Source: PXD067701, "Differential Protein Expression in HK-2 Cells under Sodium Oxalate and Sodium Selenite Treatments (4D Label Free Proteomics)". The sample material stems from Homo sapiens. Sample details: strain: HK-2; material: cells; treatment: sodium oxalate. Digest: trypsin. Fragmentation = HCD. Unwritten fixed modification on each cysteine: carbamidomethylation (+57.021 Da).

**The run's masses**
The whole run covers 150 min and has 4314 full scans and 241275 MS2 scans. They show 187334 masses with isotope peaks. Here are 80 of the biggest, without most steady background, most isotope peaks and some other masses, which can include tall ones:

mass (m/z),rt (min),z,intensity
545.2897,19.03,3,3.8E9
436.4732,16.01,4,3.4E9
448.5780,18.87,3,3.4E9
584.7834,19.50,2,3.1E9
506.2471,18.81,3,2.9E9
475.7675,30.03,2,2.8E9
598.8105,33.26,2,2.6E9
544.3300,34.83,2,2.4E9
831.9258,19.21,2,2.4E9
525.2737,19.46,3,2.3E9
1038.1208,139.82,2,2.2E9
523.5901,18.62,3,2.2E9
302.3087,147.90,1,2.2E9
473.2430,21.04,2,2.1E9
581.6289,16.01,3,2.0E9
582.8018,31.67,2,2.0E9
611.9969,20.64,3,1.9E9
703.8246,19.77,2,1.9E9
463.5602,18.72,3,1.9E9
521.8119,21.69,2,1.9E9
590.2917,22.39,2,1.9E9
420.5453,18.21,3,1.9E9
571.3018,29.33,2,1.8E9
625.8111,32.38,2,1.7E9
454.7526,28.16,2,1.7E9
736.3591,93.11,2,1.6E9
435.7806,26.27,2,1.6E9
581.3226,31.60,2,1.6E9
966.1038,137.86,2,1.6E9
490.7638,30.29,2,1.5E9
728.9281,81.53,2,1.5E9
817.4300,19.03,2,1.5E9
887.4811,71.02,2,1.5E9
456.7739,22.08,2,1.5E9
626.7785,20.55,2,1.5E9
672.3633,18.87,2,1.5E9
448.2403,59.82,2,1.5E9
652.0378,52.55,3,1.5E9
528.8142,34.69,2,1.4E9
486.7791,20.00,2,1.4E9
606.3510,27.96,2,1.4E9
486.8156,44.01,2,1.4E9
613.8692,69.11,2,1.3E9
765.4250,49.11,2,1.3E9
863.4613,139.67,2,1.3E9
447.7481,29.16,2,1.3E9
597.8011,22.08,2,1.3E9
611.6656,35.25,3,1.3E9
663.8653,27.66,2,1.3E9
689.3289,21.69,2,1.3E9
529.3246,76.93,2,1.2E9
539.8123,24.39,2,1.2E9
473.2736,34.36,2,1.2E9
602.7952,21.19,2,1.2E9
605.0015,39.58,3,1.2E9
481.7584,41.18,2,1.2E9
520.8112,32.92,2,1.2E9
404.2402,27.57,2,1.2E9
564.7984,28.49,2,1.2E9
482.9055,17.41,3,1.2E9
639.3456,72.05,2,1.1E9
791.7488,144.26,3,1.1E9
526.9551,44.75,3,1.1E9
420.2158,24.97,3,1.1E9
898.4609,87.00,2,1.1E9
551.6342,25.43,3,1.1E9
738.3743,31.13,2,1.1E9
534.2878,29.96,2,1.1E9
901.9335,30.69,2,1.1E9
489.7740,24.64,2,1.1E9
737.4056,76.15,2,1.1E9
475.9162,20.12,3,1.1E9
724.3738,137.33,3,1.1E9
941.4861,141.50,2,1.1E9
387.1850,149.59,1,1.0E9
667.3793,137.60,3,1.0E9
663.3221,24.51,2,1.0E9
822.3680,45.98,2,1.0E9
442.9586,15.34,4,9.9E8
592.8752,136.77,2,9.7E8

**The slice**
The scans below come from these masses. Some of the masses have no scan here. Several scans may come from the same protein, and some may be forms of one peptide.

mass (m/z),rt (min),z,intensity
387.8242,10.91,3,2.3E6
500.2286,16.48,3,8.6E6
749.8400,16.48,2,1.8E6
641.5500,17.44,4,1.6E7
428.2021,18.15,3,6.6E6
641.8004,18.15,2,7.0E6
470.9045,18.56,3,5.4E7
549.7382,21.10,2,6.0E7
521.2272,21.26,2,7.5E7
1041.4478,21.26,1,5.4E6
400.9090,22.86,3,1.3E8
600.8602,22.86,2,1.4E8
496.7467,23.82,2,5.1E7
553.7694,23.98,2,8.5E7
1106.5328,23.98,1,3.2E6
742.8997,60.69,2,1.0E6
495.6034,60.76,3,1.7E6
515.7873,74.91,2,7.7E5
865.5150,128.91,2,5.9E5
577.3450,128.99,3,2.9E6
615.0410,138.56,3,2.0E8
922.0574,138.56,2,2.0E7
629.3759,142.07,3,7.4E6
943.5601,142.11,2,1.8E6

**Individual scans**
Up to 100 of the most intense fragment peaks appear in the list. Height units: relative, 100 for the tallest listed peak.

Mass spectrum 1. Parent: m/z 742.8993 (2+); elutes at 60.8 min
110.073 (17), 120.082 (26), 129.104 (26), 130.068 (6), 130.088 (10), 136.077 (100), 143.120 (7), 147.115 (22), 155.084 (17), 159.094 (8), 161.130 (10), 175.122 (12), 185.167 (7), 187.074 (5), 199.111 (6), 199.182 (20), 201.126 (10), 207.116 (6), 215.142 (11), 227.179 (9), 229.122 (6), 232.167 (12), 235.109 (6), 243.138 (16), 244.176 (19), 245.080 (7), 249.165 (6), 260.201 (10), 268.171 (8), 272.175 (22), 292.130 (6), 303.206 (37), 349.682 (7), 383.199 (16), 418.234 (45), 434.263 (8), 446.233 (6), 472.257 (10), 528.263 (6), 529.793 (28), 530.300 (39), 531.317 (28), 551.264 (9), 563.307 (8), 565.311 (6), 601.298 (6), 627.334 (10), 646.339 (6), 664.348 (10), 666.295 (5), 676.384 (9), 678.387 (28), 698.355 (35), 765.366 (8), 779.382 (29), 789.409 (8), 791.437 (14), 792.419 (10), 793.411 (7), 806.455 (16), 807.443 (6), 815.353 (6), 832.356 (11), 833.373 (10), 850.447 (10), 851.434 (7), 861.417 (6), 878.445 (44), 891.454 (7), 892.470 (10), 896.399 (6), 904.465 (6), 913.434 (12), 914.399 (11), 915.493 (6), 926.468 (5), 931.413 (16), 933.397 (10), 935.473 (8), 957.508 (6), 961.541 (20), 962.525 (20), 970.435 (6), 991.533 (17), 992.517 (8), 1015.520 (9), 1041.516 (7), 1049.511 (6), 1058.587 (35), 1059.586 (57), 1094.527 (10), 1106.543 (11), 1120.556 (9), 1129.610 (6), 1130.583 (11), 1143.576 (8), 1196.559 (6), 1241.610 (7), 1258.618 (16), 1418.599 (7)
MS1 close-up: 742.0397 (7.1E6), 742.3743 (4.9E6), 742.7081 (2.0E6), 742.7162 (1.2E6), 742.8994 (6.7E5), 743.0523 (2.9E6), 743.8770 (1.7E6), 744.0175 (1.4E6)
What each peak is:
147.115  y(1) +K
528.263  b(5)
627.334  b(6) +V
926.468  b(9) +EGL
1041.516  b(10) +D
1241.610  b(12) +LS
129.104  y(1)-H2O
130.088  y(1)-NH3
110.073  immonium H
120.082  immonium F
Candidate: SGVFHVEGLDLSPK - 0.60
Probably co-isolated: KEDGTFYEFGEDIPEAPER (3+), giving y(1) 175.122, y(4) 472.257, y(5) 601.298, y(6) 698.355, b(12) 1418.599

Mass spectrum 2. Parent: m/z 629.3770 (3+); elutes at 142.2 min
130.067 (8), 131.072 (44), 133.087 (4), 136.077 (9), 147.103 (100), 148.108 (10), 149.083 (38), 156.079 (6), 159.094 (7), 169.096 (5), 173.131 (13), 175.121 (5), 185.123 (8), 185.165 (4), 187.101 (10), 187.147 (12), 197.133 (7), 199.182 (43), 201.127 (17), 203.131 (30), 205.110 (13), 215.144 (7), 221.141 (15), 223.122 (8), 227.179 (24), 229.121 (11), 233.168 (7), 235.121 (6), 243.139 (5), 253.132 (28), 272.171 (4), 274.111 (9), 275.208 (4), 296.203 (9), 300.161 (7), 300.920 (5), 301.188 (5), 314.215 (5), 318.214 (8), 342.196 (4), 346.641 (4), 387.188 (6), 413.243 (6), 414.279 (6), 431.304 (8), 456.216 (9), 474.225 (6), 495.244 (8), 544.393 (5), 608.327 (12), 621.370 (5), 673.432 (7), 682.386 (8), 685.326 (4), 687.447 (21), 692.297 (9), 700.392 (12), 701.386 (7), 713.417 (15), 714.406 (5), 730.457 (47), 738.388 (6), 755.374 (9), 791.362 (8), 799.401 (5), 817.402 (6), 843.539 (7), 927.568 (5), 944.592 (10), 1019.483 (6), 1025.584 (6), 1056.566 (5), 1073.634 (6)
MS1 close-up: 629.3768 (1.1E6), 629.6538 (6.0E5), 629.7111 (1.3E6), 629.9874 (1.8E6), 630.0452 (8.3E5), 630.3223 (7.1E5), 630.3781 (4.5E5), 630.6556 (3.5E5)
What each peak is:
318.214  y(2) +K[Carbamyl]K
431.304  y(3) +L
544.393  y(4) +I
673.432  y(5) +E
730.457  y(6) +G
843.539  y(7) +I
944.592  y(8) +T
1073.634  y(9) +E
227.179  b(2) +IL
314.215  b(3) +S
700.392  b(7)
301.188  y(2)-NH3
414.279  y(3)-NH3
927.568  y(8)-NH3
296.203  b(3)-H2O
682.386  b(7)-H2O
199.182  a(2)
300.161  internal-ADI
413.243  internal-IGEI
Candidate: ILSISADIETIGEILK[Carbamyl]K - 0.70; ILSISADIETIGEILKK[Carbamyl] - 0.20

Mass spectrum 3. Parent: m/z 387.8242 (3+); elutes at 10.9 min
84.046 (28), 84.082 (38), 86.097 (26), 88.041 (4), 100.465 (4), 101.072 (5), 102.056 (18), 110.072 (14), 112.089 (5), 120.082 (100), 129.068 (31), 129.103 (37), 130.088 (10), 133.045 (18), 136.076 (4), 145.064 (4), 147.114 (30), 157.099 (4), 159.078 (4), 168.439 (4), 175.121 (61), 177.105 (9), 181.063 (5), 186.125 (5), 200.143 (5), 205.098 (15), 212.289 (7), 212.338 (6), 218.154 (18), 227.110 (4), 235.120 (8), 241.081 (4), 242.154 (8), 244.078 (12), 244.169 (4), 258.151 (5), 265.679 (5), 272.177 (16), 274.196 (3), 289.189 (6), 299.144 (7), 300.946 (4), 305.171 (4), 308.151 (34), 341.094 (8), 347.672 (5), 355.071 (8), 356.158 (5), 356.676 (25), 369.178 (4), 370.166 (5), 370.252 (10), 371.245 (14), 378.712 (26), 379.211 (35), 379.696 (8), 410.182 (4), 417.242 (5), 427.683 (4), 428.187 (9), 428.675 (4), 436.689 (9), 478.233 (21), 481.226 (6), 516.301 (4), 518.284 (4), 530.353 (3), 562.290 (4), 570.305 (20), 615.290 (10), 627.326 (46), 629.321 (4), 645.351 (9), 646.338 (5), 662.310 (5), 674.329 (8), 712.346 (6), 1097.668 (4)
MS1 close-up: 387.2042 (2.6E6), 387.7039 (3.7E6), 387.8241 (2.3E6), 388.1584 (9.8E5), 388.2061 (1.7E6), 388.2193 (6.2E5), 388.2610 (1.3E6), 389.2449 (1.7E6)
What each peak is:
175.121  y(1) +R
478.233  y(4) +STD
615.290  y(5) +H
308.151  y(5) 2+
712.346  y(6) +P
356.676  y(6) 2+
436.689  y(7) 2+ +C
299.144  y(5)-H2O 2+
347.672  y(6)-H2O 2+
427.683  y(7)-H2O 2+
428.187  y(7)-NH3 2+
102.056  a(1)
84.046  immonium E-H2O
88.041  immonium D
110.072  immonium H
112.089  immonium R-NH3
133.045  immonium C(cam)
Candidate: ECCPHSTDR - 0.99

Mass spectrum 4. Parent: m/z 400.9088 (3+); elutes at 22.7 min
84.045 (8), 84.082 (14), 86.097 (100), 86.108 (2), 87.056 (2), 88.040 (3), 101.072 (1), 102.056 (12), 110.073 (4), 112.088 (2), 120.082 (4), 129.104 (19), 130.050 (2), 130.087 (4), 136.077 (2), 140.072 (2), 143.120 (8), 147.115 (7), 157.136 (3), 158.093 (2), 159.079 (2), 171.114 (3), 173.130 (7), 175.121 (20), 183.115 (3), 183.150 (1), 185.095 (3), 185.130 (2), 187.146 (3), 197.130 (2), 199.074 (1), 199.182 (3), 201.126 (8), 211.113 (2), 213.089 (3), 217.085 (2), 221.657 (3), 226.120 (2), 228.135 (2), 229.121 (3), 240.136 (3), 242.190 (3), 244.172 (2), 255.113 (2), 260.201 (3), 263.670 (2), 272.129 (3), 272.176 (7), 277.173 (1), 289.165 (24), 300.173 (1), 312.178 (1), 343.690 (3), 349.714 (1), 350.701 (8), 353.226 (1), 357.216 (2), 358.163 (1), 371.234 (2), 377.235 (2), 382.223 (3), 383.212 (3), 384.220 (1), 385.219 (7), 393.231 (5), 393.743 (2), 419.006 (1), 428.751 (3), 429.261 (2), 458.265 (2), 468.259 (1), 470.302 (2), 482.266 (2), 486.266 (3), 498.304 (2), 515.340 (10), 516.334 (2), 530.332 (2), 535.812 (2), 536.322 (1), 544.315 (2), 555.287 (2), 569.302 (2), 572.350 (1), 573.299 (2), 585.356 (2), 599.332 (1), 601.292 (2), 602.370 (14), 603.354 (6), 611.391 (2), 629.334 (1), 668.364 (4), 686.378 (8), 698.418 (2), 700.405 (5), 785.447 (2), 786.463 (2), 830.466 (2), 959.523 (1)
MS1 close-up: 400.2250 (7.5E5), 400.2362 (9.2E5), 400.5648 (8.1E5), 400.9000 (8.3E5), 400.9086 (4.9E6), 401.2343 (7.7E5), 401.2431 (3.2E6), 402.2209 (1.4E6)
What each peak is:
175.121  y(1) +R
515.340  y(4) +NLI
602.370  y(5) +S
393.743  y(7) 2+ +AI
544.315  y(10) 2+ +DVS
229.121  b(2) +ID
486.266  b(5) +VSA
686.378  b(7) +IS
158.093  y(1)-NH3
498.304  y(4)-NH3
698.418  y(6)-NH3
349.714  y(6)-NH3 2+
428.751  y(8)-NH3 2+
211.113  b(2)-H2O
468.259  b(5)-H2O
668.364  b(7)-H2O
201.126  a(2)
458.265  a(5)
371.234  internal-VSAI
86.097  immonium L/I
87.056  immonium N
88.040  immonium D
112.088  immonium R-NH3
Candidate: IDVSAISNLIR - 0.85

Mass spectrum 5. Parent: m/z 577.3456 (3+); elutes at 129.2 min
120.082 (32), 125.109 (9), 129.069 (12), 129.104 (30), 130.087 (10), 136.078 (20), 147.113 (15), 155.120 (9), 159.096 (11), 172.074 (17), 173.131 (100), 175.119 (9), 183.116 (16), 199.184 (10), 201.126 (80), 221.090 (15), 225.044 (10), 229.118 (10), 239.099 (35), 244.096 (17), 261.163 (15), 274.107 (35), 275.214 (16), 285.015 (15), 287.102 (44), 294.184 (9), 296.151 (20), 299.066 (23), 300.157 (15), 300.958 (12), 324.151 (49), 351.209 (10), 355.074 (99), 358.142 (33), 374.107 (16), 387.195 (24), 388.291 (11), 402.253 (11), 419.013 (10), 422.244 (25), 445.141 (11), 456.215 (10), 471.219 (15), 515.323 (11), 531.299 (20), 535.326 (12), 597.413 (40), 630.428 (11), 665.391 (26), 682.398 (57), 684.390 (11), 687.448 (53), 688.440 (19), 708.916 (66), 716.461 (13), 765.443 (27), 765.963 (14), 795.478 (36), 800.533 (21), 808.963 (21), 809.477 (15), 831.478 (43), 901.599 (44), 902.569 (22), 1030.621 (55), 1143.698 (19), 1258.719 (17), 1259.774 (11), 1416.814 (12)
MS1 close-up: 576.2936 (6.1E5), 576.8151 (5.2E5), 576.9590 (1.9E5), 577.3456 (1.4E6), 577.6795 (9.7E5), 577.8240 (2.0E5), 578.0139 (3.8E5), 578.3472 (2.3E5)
What each peak is:
147.113  y(1) +K
275.214  y(2) +K
388.291  y(3) +L
630.428  y(5) +EI
687.448  y(6) +G
800.533  y(7) +I
1030.621  y(9) +ET
1143.698  y(10) +I
1258.719  y(11) +D
665.391  y(12) 2+ +A
1416.814  y(13) +S
708.916  y(13) 2+
765.443  y(14) 2+ +I
808.963  y(15) 2+ +S
201.126  b(2) +LS
129.104  y(1)-H2O
130.087  y(1)-NH3
183.116  b(2)-H2O
173.131  a(2)
274.107  internal-SAD
300.157  internal-ADI
Candidate: LSISADIETIGEILKK - 0.99

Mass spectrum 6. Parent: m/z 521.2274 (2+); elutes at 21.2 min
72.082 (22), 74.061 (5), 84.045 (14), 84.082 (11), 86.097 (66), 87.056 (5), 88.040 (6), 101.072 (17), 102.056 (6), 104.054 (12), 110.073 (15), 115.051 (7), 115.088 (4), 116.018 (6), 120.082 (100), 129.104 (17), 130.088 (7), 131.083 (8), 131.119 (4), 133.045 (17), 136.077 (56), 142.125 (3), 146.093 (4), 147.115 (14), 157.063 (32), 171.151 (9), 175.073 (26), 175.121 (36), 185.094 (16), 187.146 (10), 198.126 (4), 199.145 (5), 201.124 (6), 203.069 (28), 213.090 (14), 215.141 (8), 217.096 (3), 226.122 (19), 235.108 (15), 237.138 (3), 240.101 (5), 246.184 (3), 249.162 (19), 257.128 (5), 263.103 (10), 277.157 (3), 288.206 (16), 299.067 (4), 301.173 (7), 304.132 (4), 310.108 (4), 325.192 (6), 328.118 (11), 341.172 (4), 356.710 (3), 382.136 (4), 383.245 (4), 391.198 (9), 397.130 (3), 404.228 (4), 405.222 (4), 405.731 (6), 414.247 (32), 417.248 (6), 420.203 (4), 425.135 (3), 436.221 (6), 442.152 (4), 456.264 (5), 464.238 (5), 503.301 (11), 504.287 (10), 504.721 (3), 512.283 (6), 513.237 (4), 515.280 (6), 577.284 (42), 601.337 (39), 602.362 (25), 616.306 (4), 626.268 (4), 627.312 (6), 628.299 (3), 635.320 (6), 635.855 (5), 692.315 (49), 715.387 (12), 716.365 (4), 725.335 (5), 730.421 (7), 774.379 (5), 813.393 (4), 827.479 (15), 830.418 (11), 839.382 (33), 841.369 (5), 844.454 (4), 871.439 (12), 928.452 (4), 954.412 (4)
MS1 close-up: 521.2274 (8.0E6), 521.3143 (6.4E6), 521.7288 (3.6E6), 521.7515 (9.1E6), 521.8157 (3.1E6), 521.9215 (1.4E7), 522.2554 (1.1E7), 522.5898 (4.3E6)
What each peak is:
175.121  y(1) +R
288.206  y(2) +L
417.248  y(3) +E
577.284  y(4) +C
692.315  y(5) +D
839.382  y(6) +F
954.412  y(7) +D
203.069  b(2) +SD
175.073  a(2)
84.045  immonium E-H2O
86.097  immonium L/I
88.040  immonium D
102.056  immonium E
120.082  immonium F
133.045  immonium C(cam)
Candidate: SDFDCELR - 0.99

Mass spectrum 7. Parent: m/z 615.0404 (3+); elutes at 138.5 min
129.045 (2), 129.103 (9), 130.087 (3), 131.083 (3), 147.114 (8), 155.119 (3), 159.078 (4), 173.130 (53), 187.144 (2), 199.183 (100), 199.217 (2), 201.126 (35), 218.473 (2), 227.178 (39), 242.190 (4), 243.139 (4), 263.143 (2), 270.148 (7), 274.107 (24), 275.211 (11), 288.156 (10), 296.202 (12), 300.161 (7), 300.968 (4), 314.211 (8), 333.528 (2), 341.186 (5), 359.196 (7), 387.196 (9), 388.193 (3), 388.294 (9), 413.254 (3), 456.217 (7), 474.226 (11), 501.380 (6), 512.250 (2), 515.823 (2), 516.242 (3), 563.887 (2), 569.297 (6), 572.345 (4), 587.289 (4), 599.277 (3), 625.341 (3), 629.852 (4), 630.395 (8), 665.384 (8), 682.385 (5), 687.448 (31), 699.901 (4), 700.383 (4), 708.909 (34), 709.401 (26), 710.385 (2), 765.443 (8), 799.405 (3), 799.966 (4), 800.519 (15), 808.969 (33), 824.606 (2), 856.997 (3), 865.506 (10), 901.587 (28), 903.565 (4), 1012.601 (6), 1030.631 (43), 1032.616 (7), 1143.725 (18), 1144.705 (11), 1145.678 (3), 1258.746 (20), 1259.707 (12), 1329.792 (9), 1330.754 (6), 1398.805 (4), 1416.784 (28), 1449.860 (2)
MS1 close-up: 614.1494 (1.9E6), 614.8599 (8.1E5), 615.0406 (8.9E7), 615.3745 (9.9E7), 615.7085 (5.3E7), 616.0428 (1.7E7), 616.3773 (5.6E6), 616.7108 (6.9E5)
Against scan 5, this peptide measures about 113.08 Da heavier. Shared peaks include scan 5's y(7), y(9), y(11), y(12) 2+, y(13), y(13) 2+, y(14) 2+ and y(15) 2+. Moved by the same mass: that scan's b(2) to 314.211 (b(3) here).
What each peak is:
147.114  y(1) +K
275.211  y(2) +K
388.294  y(3) +L
501.380  y(4) +I
687.448  y(6) +GE
800.519  y(7) +I
901.587  y(8) +T
1030.631  y(9) +E
515.823  y(9) 2+
1143.725  y(10) +I
572.345  y(10) 2+
1258.746  y(11) +D
1329.792  y(12) +A
665.384  y(12) 2+
1416.784  y(13) +S
708.909  y(13) 2+
765.443  y(14) 2+ +I
808.969  y(15) 2+ +S
865.506  y(16) 2+ +L
227.178  b(2) +IL
314.211  b(3) +S
700.383  b(7)
129.103  y(1)-H2O
130.087  y(1)-NH3
1012.601  y(9)-H2O
1398.805  y(13)-H2O
699.901  y(13)-H2O 2+
799.966  y(15)-H2O 2+
856.997  y(16)-NH3 2+
296.202  b(3)-H2O
682.385  b(7)-H2O
199.183  a(2)
131.083  internal-SA-CO
159.078  internal-SA
173.130  internal-LS-CO
201.126  internal-LS
242.190  internal-LK
270.148  internal-SIS-H2O
274.107  internal-SAD
288.156  internal-SIS
300.161  internal-ADI
359.196  internal-SISA
Candidate: ILSISADIETIGEILKK - 0.99

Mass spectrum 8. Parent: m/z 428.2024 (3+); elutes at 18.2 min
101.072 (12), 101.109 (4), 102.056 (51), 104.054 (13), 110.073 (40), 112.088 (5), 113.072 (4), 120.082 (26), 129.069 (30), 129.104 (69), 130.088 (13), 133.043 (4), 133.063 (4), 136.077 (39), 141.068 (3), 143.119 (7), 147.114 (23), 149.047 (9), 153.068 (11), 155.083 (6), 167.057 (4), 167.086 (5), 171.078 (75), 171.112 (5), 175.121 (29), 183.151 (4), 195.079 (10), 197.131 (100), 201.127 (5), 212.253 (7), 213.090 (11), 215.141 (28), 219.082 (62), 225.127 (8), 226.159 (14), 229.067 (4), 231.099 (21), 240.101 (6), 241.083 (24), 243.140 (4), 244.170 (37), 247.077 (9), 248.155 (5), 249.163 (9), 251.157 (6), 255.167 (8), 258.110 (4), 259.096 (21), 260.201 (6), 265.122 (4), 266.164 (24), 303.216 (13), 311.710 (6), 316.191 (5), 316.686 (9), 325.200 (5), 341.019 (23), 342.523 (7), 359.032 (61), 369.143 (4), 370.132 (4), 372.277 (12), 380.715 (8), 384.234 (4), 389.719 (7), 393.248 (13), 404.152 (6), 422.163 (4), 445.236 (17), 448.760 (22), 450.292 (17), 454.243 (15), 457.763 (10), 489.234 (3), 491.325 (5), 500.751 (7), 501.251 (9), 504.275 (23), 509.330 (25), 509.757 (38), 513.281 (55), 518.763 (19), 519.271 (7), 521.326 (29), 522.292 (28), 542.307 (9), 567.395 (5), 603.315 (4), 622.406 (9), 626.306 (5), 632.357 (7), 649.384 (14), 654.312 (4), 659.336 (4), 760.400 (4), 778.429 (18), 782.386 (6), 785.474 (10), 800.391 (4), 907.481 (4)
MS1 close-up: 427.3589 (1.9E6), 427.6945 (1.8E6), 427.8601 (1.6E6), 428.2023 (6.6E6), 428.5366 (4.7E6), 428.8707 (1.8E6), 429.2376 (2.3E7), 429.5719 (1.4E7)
What each peak is:
175.121  y(1) +R
303.216  y(2) +K
450.292  y(3) +F
521.326  y(4) +A
649.384  y(5) +Q
325.200  y(5) 2+
778.429  y(6) +E
389.719  y(6) 2+
907.481  y(7) +E
454.243  y(7) 2+
518.763  y(8) 2+ +E
247.077  b(2) +DM
632.357  y(5)-NH3
316.686  y(5)-NH3 2+
380.715  y(6)-H2O 2+
445.236  y(7)-H2O 2+
509.757  y(8)-H2O 2+
229.067  b(2)-H2O
219.082  a(2)
101.072  immonium Q
101.109  immonium K
102.056  immonium E
104.054  immonium M
112.088  immonium R-NH3
120.082  immonium F
Candidate: DMEEEQAFKR - 0.99

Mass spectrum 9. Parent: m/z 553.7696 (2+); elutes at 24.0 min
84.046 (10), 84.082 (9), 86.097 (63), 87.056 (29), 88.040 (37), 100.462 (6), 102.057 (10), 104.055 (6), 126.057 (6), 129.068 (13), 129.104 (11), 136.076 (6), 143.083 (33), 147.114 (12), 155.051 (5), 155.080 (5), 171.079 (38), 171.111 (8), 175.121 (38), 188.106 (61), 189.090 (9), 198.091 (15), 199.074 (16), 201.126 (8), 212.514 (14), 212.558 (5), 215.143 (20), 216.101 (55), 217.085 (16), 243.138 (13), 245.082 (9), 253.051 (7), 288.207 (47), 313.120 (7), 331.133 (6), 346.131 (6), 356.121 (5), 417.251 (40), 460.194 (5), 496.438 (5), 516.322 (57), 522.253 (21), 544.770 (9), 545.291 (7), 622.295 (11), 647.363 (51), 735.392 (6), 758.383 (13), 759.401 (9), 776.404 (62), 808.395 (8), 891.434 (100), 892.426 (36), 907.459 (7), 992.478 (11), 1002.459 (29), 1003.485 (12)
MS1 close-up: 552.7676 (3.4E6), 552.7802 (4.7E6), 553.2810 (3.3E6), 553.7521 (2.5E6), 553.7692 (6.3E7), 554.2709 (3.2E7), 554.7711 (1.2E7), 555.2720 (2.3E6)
What each peak is:
175.121  y(1) +R
288.207  y(2) +L
417.251  y(3) +E
516.322  y(4) +V
647.363  y(5) +M
776.404  y(6) +E
891.434  y(7) +D
992.478  y(8) +T
216.101  b(2) +NT
331.133  b(3) +D
198.091  b(2)-H2O
199.074  b(2)-NH3
313.120  b(3)-H2O
87.056  a(1)
188.106  a(2)
544.770  precursor-H2O 2+
189.090  internal-TD-CO
215.143  internal-EL-CO
217.085  internal-TD
243.138  internal-EL
245.082  internal-DE
346.131  internal-TDE
84.046  immonium E-H2O
86.097  immonium L/I
88.040  immonium D
102.057  immonium E
104.055  immonium M
Candidate: NTDEMVELR - 0.99

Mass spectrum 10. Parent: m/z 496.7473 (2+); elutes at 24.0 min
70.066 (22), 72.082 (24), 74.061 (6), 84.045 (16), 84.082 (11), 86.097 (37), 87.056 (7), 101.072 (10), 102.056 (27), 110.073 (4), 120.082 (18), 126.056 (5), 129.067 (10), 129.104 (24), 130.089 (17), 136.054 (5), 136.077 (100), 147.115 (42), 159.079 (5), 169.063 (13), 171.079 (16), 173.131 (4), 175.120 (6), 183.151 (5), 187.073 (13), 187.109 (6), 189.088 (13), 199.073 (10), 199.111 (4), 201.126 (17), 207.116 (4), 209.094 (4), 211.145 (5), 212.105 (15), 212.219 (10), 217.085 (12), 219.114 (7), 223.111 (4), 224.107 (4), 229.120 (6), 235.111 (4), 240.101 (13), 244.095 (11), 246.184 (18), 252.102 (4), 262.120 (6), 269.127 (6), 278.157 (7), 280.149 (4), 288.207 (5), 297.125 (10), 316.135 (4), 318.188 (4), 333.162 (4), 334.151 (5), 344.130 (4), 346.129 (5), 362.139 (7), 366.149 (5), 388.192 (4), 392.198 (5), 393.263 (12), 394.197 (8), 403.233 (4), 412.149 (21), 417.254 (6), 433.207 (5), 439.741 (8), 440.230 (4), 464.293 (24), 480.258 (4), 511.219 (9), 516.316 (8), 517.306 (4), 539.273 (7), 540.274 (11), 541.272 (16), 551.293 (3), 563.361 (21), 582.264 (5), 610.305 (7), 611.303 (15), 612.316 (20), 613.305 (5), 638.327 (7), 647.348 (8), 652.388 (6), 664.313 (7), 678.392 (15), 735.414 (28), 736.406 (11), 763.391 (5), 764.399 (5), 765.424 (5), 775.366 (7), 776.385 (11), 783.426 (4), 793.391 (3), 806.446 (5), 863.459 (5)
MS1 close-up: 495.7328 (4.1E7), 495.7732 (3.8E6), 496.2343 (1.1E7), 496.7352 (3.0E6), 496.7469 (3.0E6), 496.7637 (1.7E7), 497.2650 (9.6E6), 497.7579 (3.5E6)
Compared with scan 9, the neutral mass is about 114.04 Da lighter. Recurring here: scan 9's y(1), y(2), y(3), y(4) and y(5). Moved by the same mass: scan 9's b(3) to 217.085 (b(2) here).
What each peak is:
175.120  y(1) +R
288.207  y(2) +L
417.254  y(3) +E
516.316  y(4) +V
647.348  y(5) +M
776.385  y(6) +E
217.085  b(2) +TD
346.129  b(3) +E
199.073  b(2)-H2O
74.061  a(1)
189.088  a(2)
72.082  immonium V
84.045  immonium E-H2O
86.097  immonium L/I
102.056  immonium E
Candidate: TDEMVELR - 0.75

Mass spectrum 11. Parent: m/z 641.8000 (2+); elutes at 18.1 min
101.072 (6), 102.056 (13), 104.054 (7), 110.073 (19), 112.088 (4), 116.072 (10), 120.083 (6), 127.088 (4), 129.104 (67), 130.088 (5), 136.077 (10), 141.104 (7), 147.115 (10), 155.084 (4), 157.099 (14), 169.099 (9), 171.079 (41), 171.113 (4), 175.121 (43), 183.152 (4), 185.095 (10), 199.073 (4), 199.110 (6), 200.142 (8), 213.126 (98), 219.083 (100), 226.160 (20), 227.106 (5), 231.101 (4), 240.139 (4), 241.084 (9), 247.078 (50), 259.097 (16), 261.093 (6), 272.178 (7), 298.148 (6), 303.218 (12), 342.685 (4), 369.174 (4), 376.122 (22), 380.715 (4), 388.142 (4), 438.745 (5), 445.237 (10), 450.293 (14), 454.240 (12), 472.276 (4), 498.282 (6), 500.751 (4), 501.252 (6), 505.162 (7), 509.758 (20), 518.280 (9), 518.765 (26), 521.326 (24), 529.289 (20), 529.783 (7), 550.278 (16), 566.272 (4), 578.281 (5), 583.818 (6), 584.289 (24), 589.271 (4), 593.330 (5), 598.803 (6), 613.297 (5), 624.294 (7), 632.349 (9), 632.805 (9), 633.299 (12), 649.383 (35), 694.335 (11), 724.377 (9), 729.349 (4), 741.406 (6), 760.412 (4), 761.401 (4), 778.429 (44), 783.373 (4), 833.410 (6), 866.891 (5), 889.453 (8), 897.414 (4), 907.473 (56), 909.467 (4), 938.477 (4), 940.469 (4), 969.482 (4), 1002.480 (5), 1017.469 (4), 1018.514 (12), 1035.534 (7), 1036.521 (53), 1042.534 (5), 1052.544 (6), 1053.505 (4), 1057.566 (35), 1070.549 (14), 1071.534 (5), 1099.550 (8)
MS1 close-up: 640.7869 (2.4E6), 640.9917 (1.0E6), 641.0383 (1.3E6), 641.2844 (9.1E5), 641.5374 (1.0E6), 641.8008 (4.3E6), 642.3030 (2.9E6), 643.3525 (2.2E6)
Same neutral mass as scan 8, at another charge and at about the same time. The peaks in common include scan 8's y(2), y(3), y(4), y(5), y(6), y(7), y(7) 2+ and y(8) 2+.
What each peak is:
175.121  y(1) +R
303.218  y(2) +K
450.293  y(3) +F
521.326  y(4) +A
649.383  y(5) +Q
778.429  y(6) +E
907.473  y(7) +E
454.240  y(7) 2+
1036.521  y(8) +E
518.765  y(8) 2+
584.289  y(9) 2+ +M
247.078  b(2) +DM
376.122  b(3) +E
505.162  b(4) +E
760.412  y(6)-H2O
761.401  y(6)-NH3
380.715  y(6)-H2O 2+
445.237  y(7)-H2O 2+
1018.514  y(8)-H2O
509.758  y(8)-H2O 2+
219.083  a(2)
231.101  internal-EE-CO
241.084  internal-EE-H2O
259.097  internal-EE
261.093  internal-ME
388.142  internal-EEE
101.072  immonium Q
102.056  immonium E
104.054  immonium M
112.088  immonium R-NH3
120.083  immonium F
Candidate: DMEEEQAFKR - 0.99

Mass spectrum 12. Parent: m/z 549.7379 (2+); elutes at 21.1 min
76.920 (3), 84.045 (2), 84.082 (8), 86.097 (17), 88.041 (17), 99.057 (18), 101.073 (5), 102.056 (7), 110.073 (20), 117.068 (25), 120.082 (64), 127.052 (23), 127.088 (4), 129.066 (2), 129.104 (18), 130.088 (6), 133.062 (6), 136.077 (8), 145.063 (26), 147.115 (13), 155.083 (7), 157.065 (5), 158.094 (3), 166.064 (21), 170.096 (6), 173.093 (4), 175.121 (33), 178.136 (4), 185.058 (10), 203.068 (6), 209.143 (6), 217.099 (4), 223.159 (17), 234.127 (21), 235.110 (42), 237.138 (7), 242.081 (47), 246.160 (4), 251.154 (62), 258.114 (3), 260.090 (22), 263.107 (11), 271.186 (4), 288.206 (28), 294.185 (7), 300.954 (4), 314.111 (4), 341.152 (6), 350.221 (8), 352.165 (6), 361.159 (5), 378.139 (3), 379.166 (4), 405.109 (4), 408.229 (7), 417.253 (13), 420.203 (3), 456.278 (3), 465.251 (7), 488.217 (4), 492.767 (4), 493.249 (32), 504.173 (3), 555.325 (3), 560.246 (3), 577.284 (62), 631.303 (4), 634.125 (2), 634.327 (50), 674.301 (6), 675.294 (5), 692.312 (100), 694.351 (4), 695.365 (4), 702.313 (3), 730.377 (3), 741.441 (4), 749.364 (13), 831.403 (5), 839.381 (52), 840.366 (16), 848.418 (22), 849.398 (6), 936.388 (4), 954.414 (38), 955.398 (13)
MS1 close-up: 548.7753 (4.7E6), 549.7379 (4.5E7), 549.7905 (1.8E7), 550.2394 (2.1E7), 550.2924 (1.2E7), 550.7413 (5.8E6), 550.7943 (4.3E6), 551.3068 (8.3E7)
Compared with scan 6, this peptide measures about 57.02 Da heavier. Shared peaks include that scan's y(1), y(2), y(3), y(4), y(5), y(6) and y(7). Shifted by that mass: scan 6's b(2) to 260.090 (b(3) here).
What each peak is:
175.121  y(1) +R
288.206  y(2) +L
417.253  y(3) +E
577.284  y(4) +C
692.312  y(5) +D
839.381  y(6) +F
954.414  y(7) +D
145.063  b(2) +GS
260.090  b(3) +D
158.094  y(1)-NH3
674.301  y(5)-H2O
675.294  y(5)-NH3
936.388  y(7)-H2O
127.052  b(2)-H2O
242.081  b(3)-H2O
504.173  b(5)-H2O
117.068  a(2)
185.058  internal-SD-H2O
203.068  internal-SD
235.110  internal-DF-CO
263.107  internal-DF
84.045  immonium E-H2O
86.097  immonium L/I
88.041  immonium D
102.056  immonium E
120.082  immonium F
Candidate: GSDFDCELR - 0.99

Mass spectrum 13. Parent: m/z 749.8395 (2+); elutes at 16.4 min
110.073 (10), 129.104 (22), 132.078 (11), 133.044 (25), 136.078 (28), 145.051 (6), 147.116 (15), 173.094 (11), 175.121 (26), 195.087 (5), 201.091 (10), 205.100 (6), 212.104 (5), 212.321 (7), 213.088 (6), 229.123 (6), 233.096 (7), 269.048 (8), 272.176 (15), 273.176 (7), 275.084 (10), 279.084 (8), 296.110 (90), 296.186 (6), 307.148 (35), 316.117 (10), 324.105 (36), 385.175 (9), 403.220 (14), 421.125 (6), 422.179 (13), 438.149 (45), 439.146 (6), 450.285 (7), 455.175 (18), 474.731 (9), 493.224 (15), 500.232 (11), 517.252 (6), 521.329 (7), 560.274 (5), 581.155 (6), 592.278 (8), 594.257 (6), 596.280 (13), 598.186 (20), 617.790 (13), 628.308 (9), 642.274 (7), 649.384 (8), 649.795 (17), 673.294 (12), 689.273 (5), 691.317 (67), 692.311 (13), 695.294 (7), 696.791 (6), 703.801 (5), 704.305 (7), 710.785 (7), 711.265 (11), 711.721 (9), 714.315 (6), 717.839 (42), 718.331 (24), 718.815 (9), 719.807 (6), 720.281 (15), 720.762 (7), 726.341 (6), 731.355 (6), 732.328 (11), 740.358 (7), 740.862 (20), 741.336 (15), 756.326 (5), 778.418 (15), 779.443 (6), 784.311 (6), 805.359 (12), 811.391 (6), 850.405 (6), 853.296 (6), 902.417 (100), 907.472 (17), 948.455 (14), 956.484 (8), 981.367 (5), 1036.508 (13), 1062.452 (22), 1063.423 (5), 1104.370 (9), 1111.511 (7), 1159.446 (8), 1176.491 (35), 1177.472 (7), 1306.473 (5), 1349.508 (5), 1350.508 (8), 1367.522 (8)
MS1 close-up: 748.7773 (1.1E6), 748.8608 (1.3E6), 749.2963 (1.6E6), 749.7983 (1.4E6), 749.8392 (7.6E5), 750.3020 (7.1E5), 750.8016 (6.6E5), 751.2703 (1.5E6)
Relative to scan 11, this peptide measures about 216.08 Da heavier. Recurring here: that scan's y(1), y(3), y(4), y(5), y(6), y(7) and y(8).
What each peak is:
175.121  y(1) +R
450.285  y(3) +FK
521.329  y(4) +A
649.384  y(5) +Q
778.418  y(6) +E
907.472  y(7) +E
1036.508  y(8) +E
592.278  y(9) 2+ +M[Oxidation]
649.795  y(10) 2+ +D
714.315  y(11) 2+ +E
201.091  b(2) +AE
316.117  b(3) +D
617.790  y(10)-CH4SO 2+
173.094  a(2)
717.839  precursor-CH4SO 2+
Candidate: AEDM[Oxidation]EEEQAFKR - 0.90

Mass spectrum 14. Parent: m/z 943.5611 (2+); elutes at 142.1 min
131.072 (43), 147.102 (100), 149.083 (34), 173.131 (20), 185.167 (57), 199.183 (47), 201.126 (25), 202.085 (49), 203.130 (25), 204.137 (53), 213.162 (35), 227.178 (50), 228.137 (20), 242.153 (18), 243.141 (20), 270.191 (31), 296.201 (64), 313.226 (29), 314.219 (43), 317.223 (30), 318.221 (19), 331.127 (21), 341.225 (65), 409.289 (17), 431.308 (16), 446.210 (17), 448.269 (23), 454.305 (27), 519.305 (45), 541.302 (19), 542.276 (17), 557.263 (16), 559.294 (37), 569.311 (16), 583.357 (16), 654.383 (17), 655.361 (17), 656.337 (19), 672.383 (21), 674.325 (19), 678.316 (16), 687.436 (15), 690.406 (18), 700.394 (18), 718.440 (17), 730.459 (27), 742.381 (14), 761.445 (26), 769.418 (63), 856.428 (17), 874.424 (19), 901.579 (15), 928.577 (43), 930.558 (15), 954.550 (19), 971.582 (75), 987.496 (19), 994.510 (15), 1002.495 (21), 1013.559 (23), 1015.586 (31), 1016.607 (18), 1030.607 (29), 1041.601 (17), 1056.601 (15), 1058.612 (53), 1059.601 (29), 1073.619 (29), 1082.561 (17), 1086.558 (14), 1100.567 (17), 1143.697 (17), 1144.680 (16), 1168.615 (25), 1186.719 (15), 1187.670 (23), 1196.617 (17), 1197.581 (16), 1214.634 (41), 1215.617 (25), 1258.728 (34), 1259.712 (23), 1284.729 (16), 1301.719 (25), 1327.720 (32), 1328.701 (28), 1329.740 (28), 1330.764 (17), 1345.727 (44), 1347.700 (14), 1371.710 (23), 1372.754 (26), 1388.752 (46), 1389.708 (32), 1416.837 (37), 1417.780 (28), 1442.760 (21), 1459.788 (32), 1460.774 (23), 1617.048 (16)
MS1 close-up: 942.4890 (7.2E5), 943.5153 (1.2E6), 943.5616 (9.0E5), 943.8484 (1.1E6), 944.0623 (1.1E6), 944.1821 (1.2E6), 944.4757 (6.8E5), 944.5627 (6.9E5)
What each peak is: no assignments
Candidate: unassigned

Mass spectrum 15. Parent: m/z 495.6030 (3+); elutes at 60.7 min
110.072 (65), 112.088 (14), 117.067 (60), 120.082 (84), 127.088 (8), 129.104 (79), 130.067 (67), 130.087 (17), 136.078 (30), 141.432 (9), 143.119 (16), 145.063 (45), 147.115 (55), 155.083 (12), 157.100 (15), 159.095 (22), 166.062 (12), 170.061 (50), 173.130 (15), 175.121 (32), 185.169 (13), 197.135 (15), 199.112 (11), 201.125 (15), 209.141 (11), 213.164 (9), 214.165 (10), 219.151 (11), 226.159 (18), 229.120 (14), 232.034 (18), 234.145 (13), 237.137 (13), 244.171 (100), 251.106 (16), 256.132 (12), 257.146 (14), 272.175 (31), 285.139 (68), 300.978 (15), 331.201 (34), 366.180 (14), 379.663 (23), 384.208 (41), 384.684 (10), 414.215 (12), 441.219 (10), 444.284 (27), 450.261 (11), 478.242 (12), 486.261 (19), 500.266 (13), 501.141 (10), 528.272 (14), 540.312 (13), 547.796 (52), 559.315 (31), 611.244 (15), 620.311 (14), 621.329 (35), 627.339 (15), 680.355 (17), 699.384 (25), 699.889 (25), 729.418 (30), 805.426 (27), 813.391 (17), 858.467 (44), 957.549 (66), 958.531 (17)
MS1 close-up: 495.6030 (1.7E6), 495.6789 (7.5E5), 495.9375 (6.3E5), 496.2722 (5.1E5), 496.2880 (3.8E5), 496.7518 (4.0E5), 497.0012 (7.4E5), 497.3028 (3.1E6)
What each peak is:
147.115  y(1) +K
244.171  y(2) +P
331.201  y(3) +S
444.284  y(4) +L
559.315  y(5) +D
729.418  y(7) +GL
858.467  y(8) +E
957.549  y(9) +V
547.796  y(10) 2+ +H
621.329  y(11) 2+ +F
699.384  y(13) 2+ +GV
145.063  b(2) +SG
627.339  b(6)
813.391  b(8) +EG
129.104  y(1)-H2O
130.087  y(1)-NH3
226.159  y(2)-H2O
157.100  y(3)-H2O 2+
117.067  a(2)
366.180  internal-HVE
384.208  internal-VFH
110.072  immonium H
120.082  immonium F
699.889  y(13) 2+ iso1
Candidate: SGVFHVEGLDLSPK - 0.99

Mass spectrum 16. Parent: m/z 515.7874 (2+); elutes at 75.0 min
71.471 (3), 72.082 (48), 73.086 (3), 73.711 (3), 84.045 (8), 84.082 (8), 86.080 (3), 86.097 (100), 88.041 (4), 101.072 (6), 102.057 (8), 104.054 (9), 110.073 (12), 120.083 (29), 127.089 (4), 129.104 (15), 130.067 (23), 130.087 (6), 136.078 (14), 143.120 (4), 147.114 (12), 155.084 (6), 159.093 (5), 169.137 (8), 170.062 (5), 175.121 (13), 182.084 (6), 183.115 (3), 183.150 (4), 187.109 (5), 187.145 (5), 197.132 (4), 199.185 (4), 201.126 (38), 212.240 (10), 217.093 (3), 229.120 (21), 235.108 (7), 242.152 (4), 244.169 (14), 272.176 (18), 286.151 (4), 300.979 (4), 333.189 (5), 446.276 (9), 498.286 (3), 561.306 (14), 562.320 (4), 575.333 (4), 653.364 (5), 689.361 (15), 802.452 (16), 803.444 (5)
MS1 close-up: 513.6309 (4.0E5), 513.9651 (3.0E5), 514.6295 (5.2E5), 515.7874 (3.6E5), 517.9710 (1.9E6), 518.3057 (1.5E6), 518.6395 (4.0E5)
What each peak is:
175.121  y(1) +R
333.189  y(3) +TG
446.276  y(4) +L
561.306  y(5) +D
689.361  y(6) +Q
802.452  y(7) +L
229.120  b(2) +DI
88.041  a(1)
201.126  a(2)
84.045  immonium Q-NH3
86.097  immonium L/I
101.072  immonium Q
Candidate: DILQDLTGR - 0.99

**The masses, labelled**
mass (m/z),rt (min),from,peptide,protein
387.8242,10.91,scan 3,ECCPHSTDR,HNRNPK
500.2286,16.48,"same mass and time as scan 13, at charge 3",AEDM[Oxidation]EEEQAFKR,HNRNPK
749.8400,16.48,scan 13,AEDM[Oxidation]EEEQAFKR,HNRNPK
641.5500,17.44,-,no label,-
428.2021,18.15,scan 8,DMEEEQAFKR,HNRNPK
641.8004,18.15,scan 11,DMEEEQAFKR,HNRNPK
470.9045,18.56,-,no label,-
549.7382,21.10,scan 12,GSDFDCELR,HNRNPK
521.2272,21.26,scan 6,SDFDCELR,HNRNPK
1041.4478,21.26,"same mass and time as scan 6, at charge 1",SDFDCELR,HNRNPK
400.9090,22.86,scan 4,IDVSAISNLIR,ABCA1
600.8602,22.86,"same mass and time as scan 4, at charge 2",IDVSAISNLIR,ABCA1
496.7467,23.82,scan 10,TDEMVELR (uncertain),"HNRNPK, if the peptide is right"
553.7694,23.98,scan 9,NTDEMVELR,HNRNPK
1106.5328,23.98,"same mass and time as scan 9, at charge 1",NTDEMVELR,HNRNPK
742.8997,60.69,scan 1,SGVFHVEGLDLSPK (uncertain),"NPR1, if the peptide is right"
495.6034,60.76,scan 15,SGVFHVEGLDLSPK,NPR1
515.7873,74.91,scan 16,DILQDLTGR,ABCA1
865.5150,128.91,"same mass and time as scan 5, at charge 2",LSISADIETIGEILKK,HNRNPK
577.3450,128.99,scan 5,LSISADIETIGEILKK,HNRNPK
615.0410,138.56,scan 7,ILSISADIETIGEILKK,HNRNPK
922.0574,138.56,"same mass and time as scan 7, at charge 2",ILSISADIETIGEILKK,HNRNPK
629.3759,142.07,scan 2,ILSISADIETIGEILK[Carbamyl]K (site uncertain),HNRNPK
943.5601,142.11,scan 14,no label,-

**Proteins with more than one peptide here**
- Scans 2, 3, 5, 6, 7, 8, 9, 11, 12 and 13: 8 peptides of Heterogeneous nuclear ribonucleoprotein K (HNRNPK, P61978). These scans cover residues 24-35, 38-46, 87-103, 140-148 and 183-191 of its 463 residues. Scan 10 may belong here too.
- Scans 4 and 16: 2 peptides of Phospholipid-transporting ATPase ABCA1 (ABCA1, O95477). These scans cover residues 1178-1188 and 1495-1503 of its 2261 residues.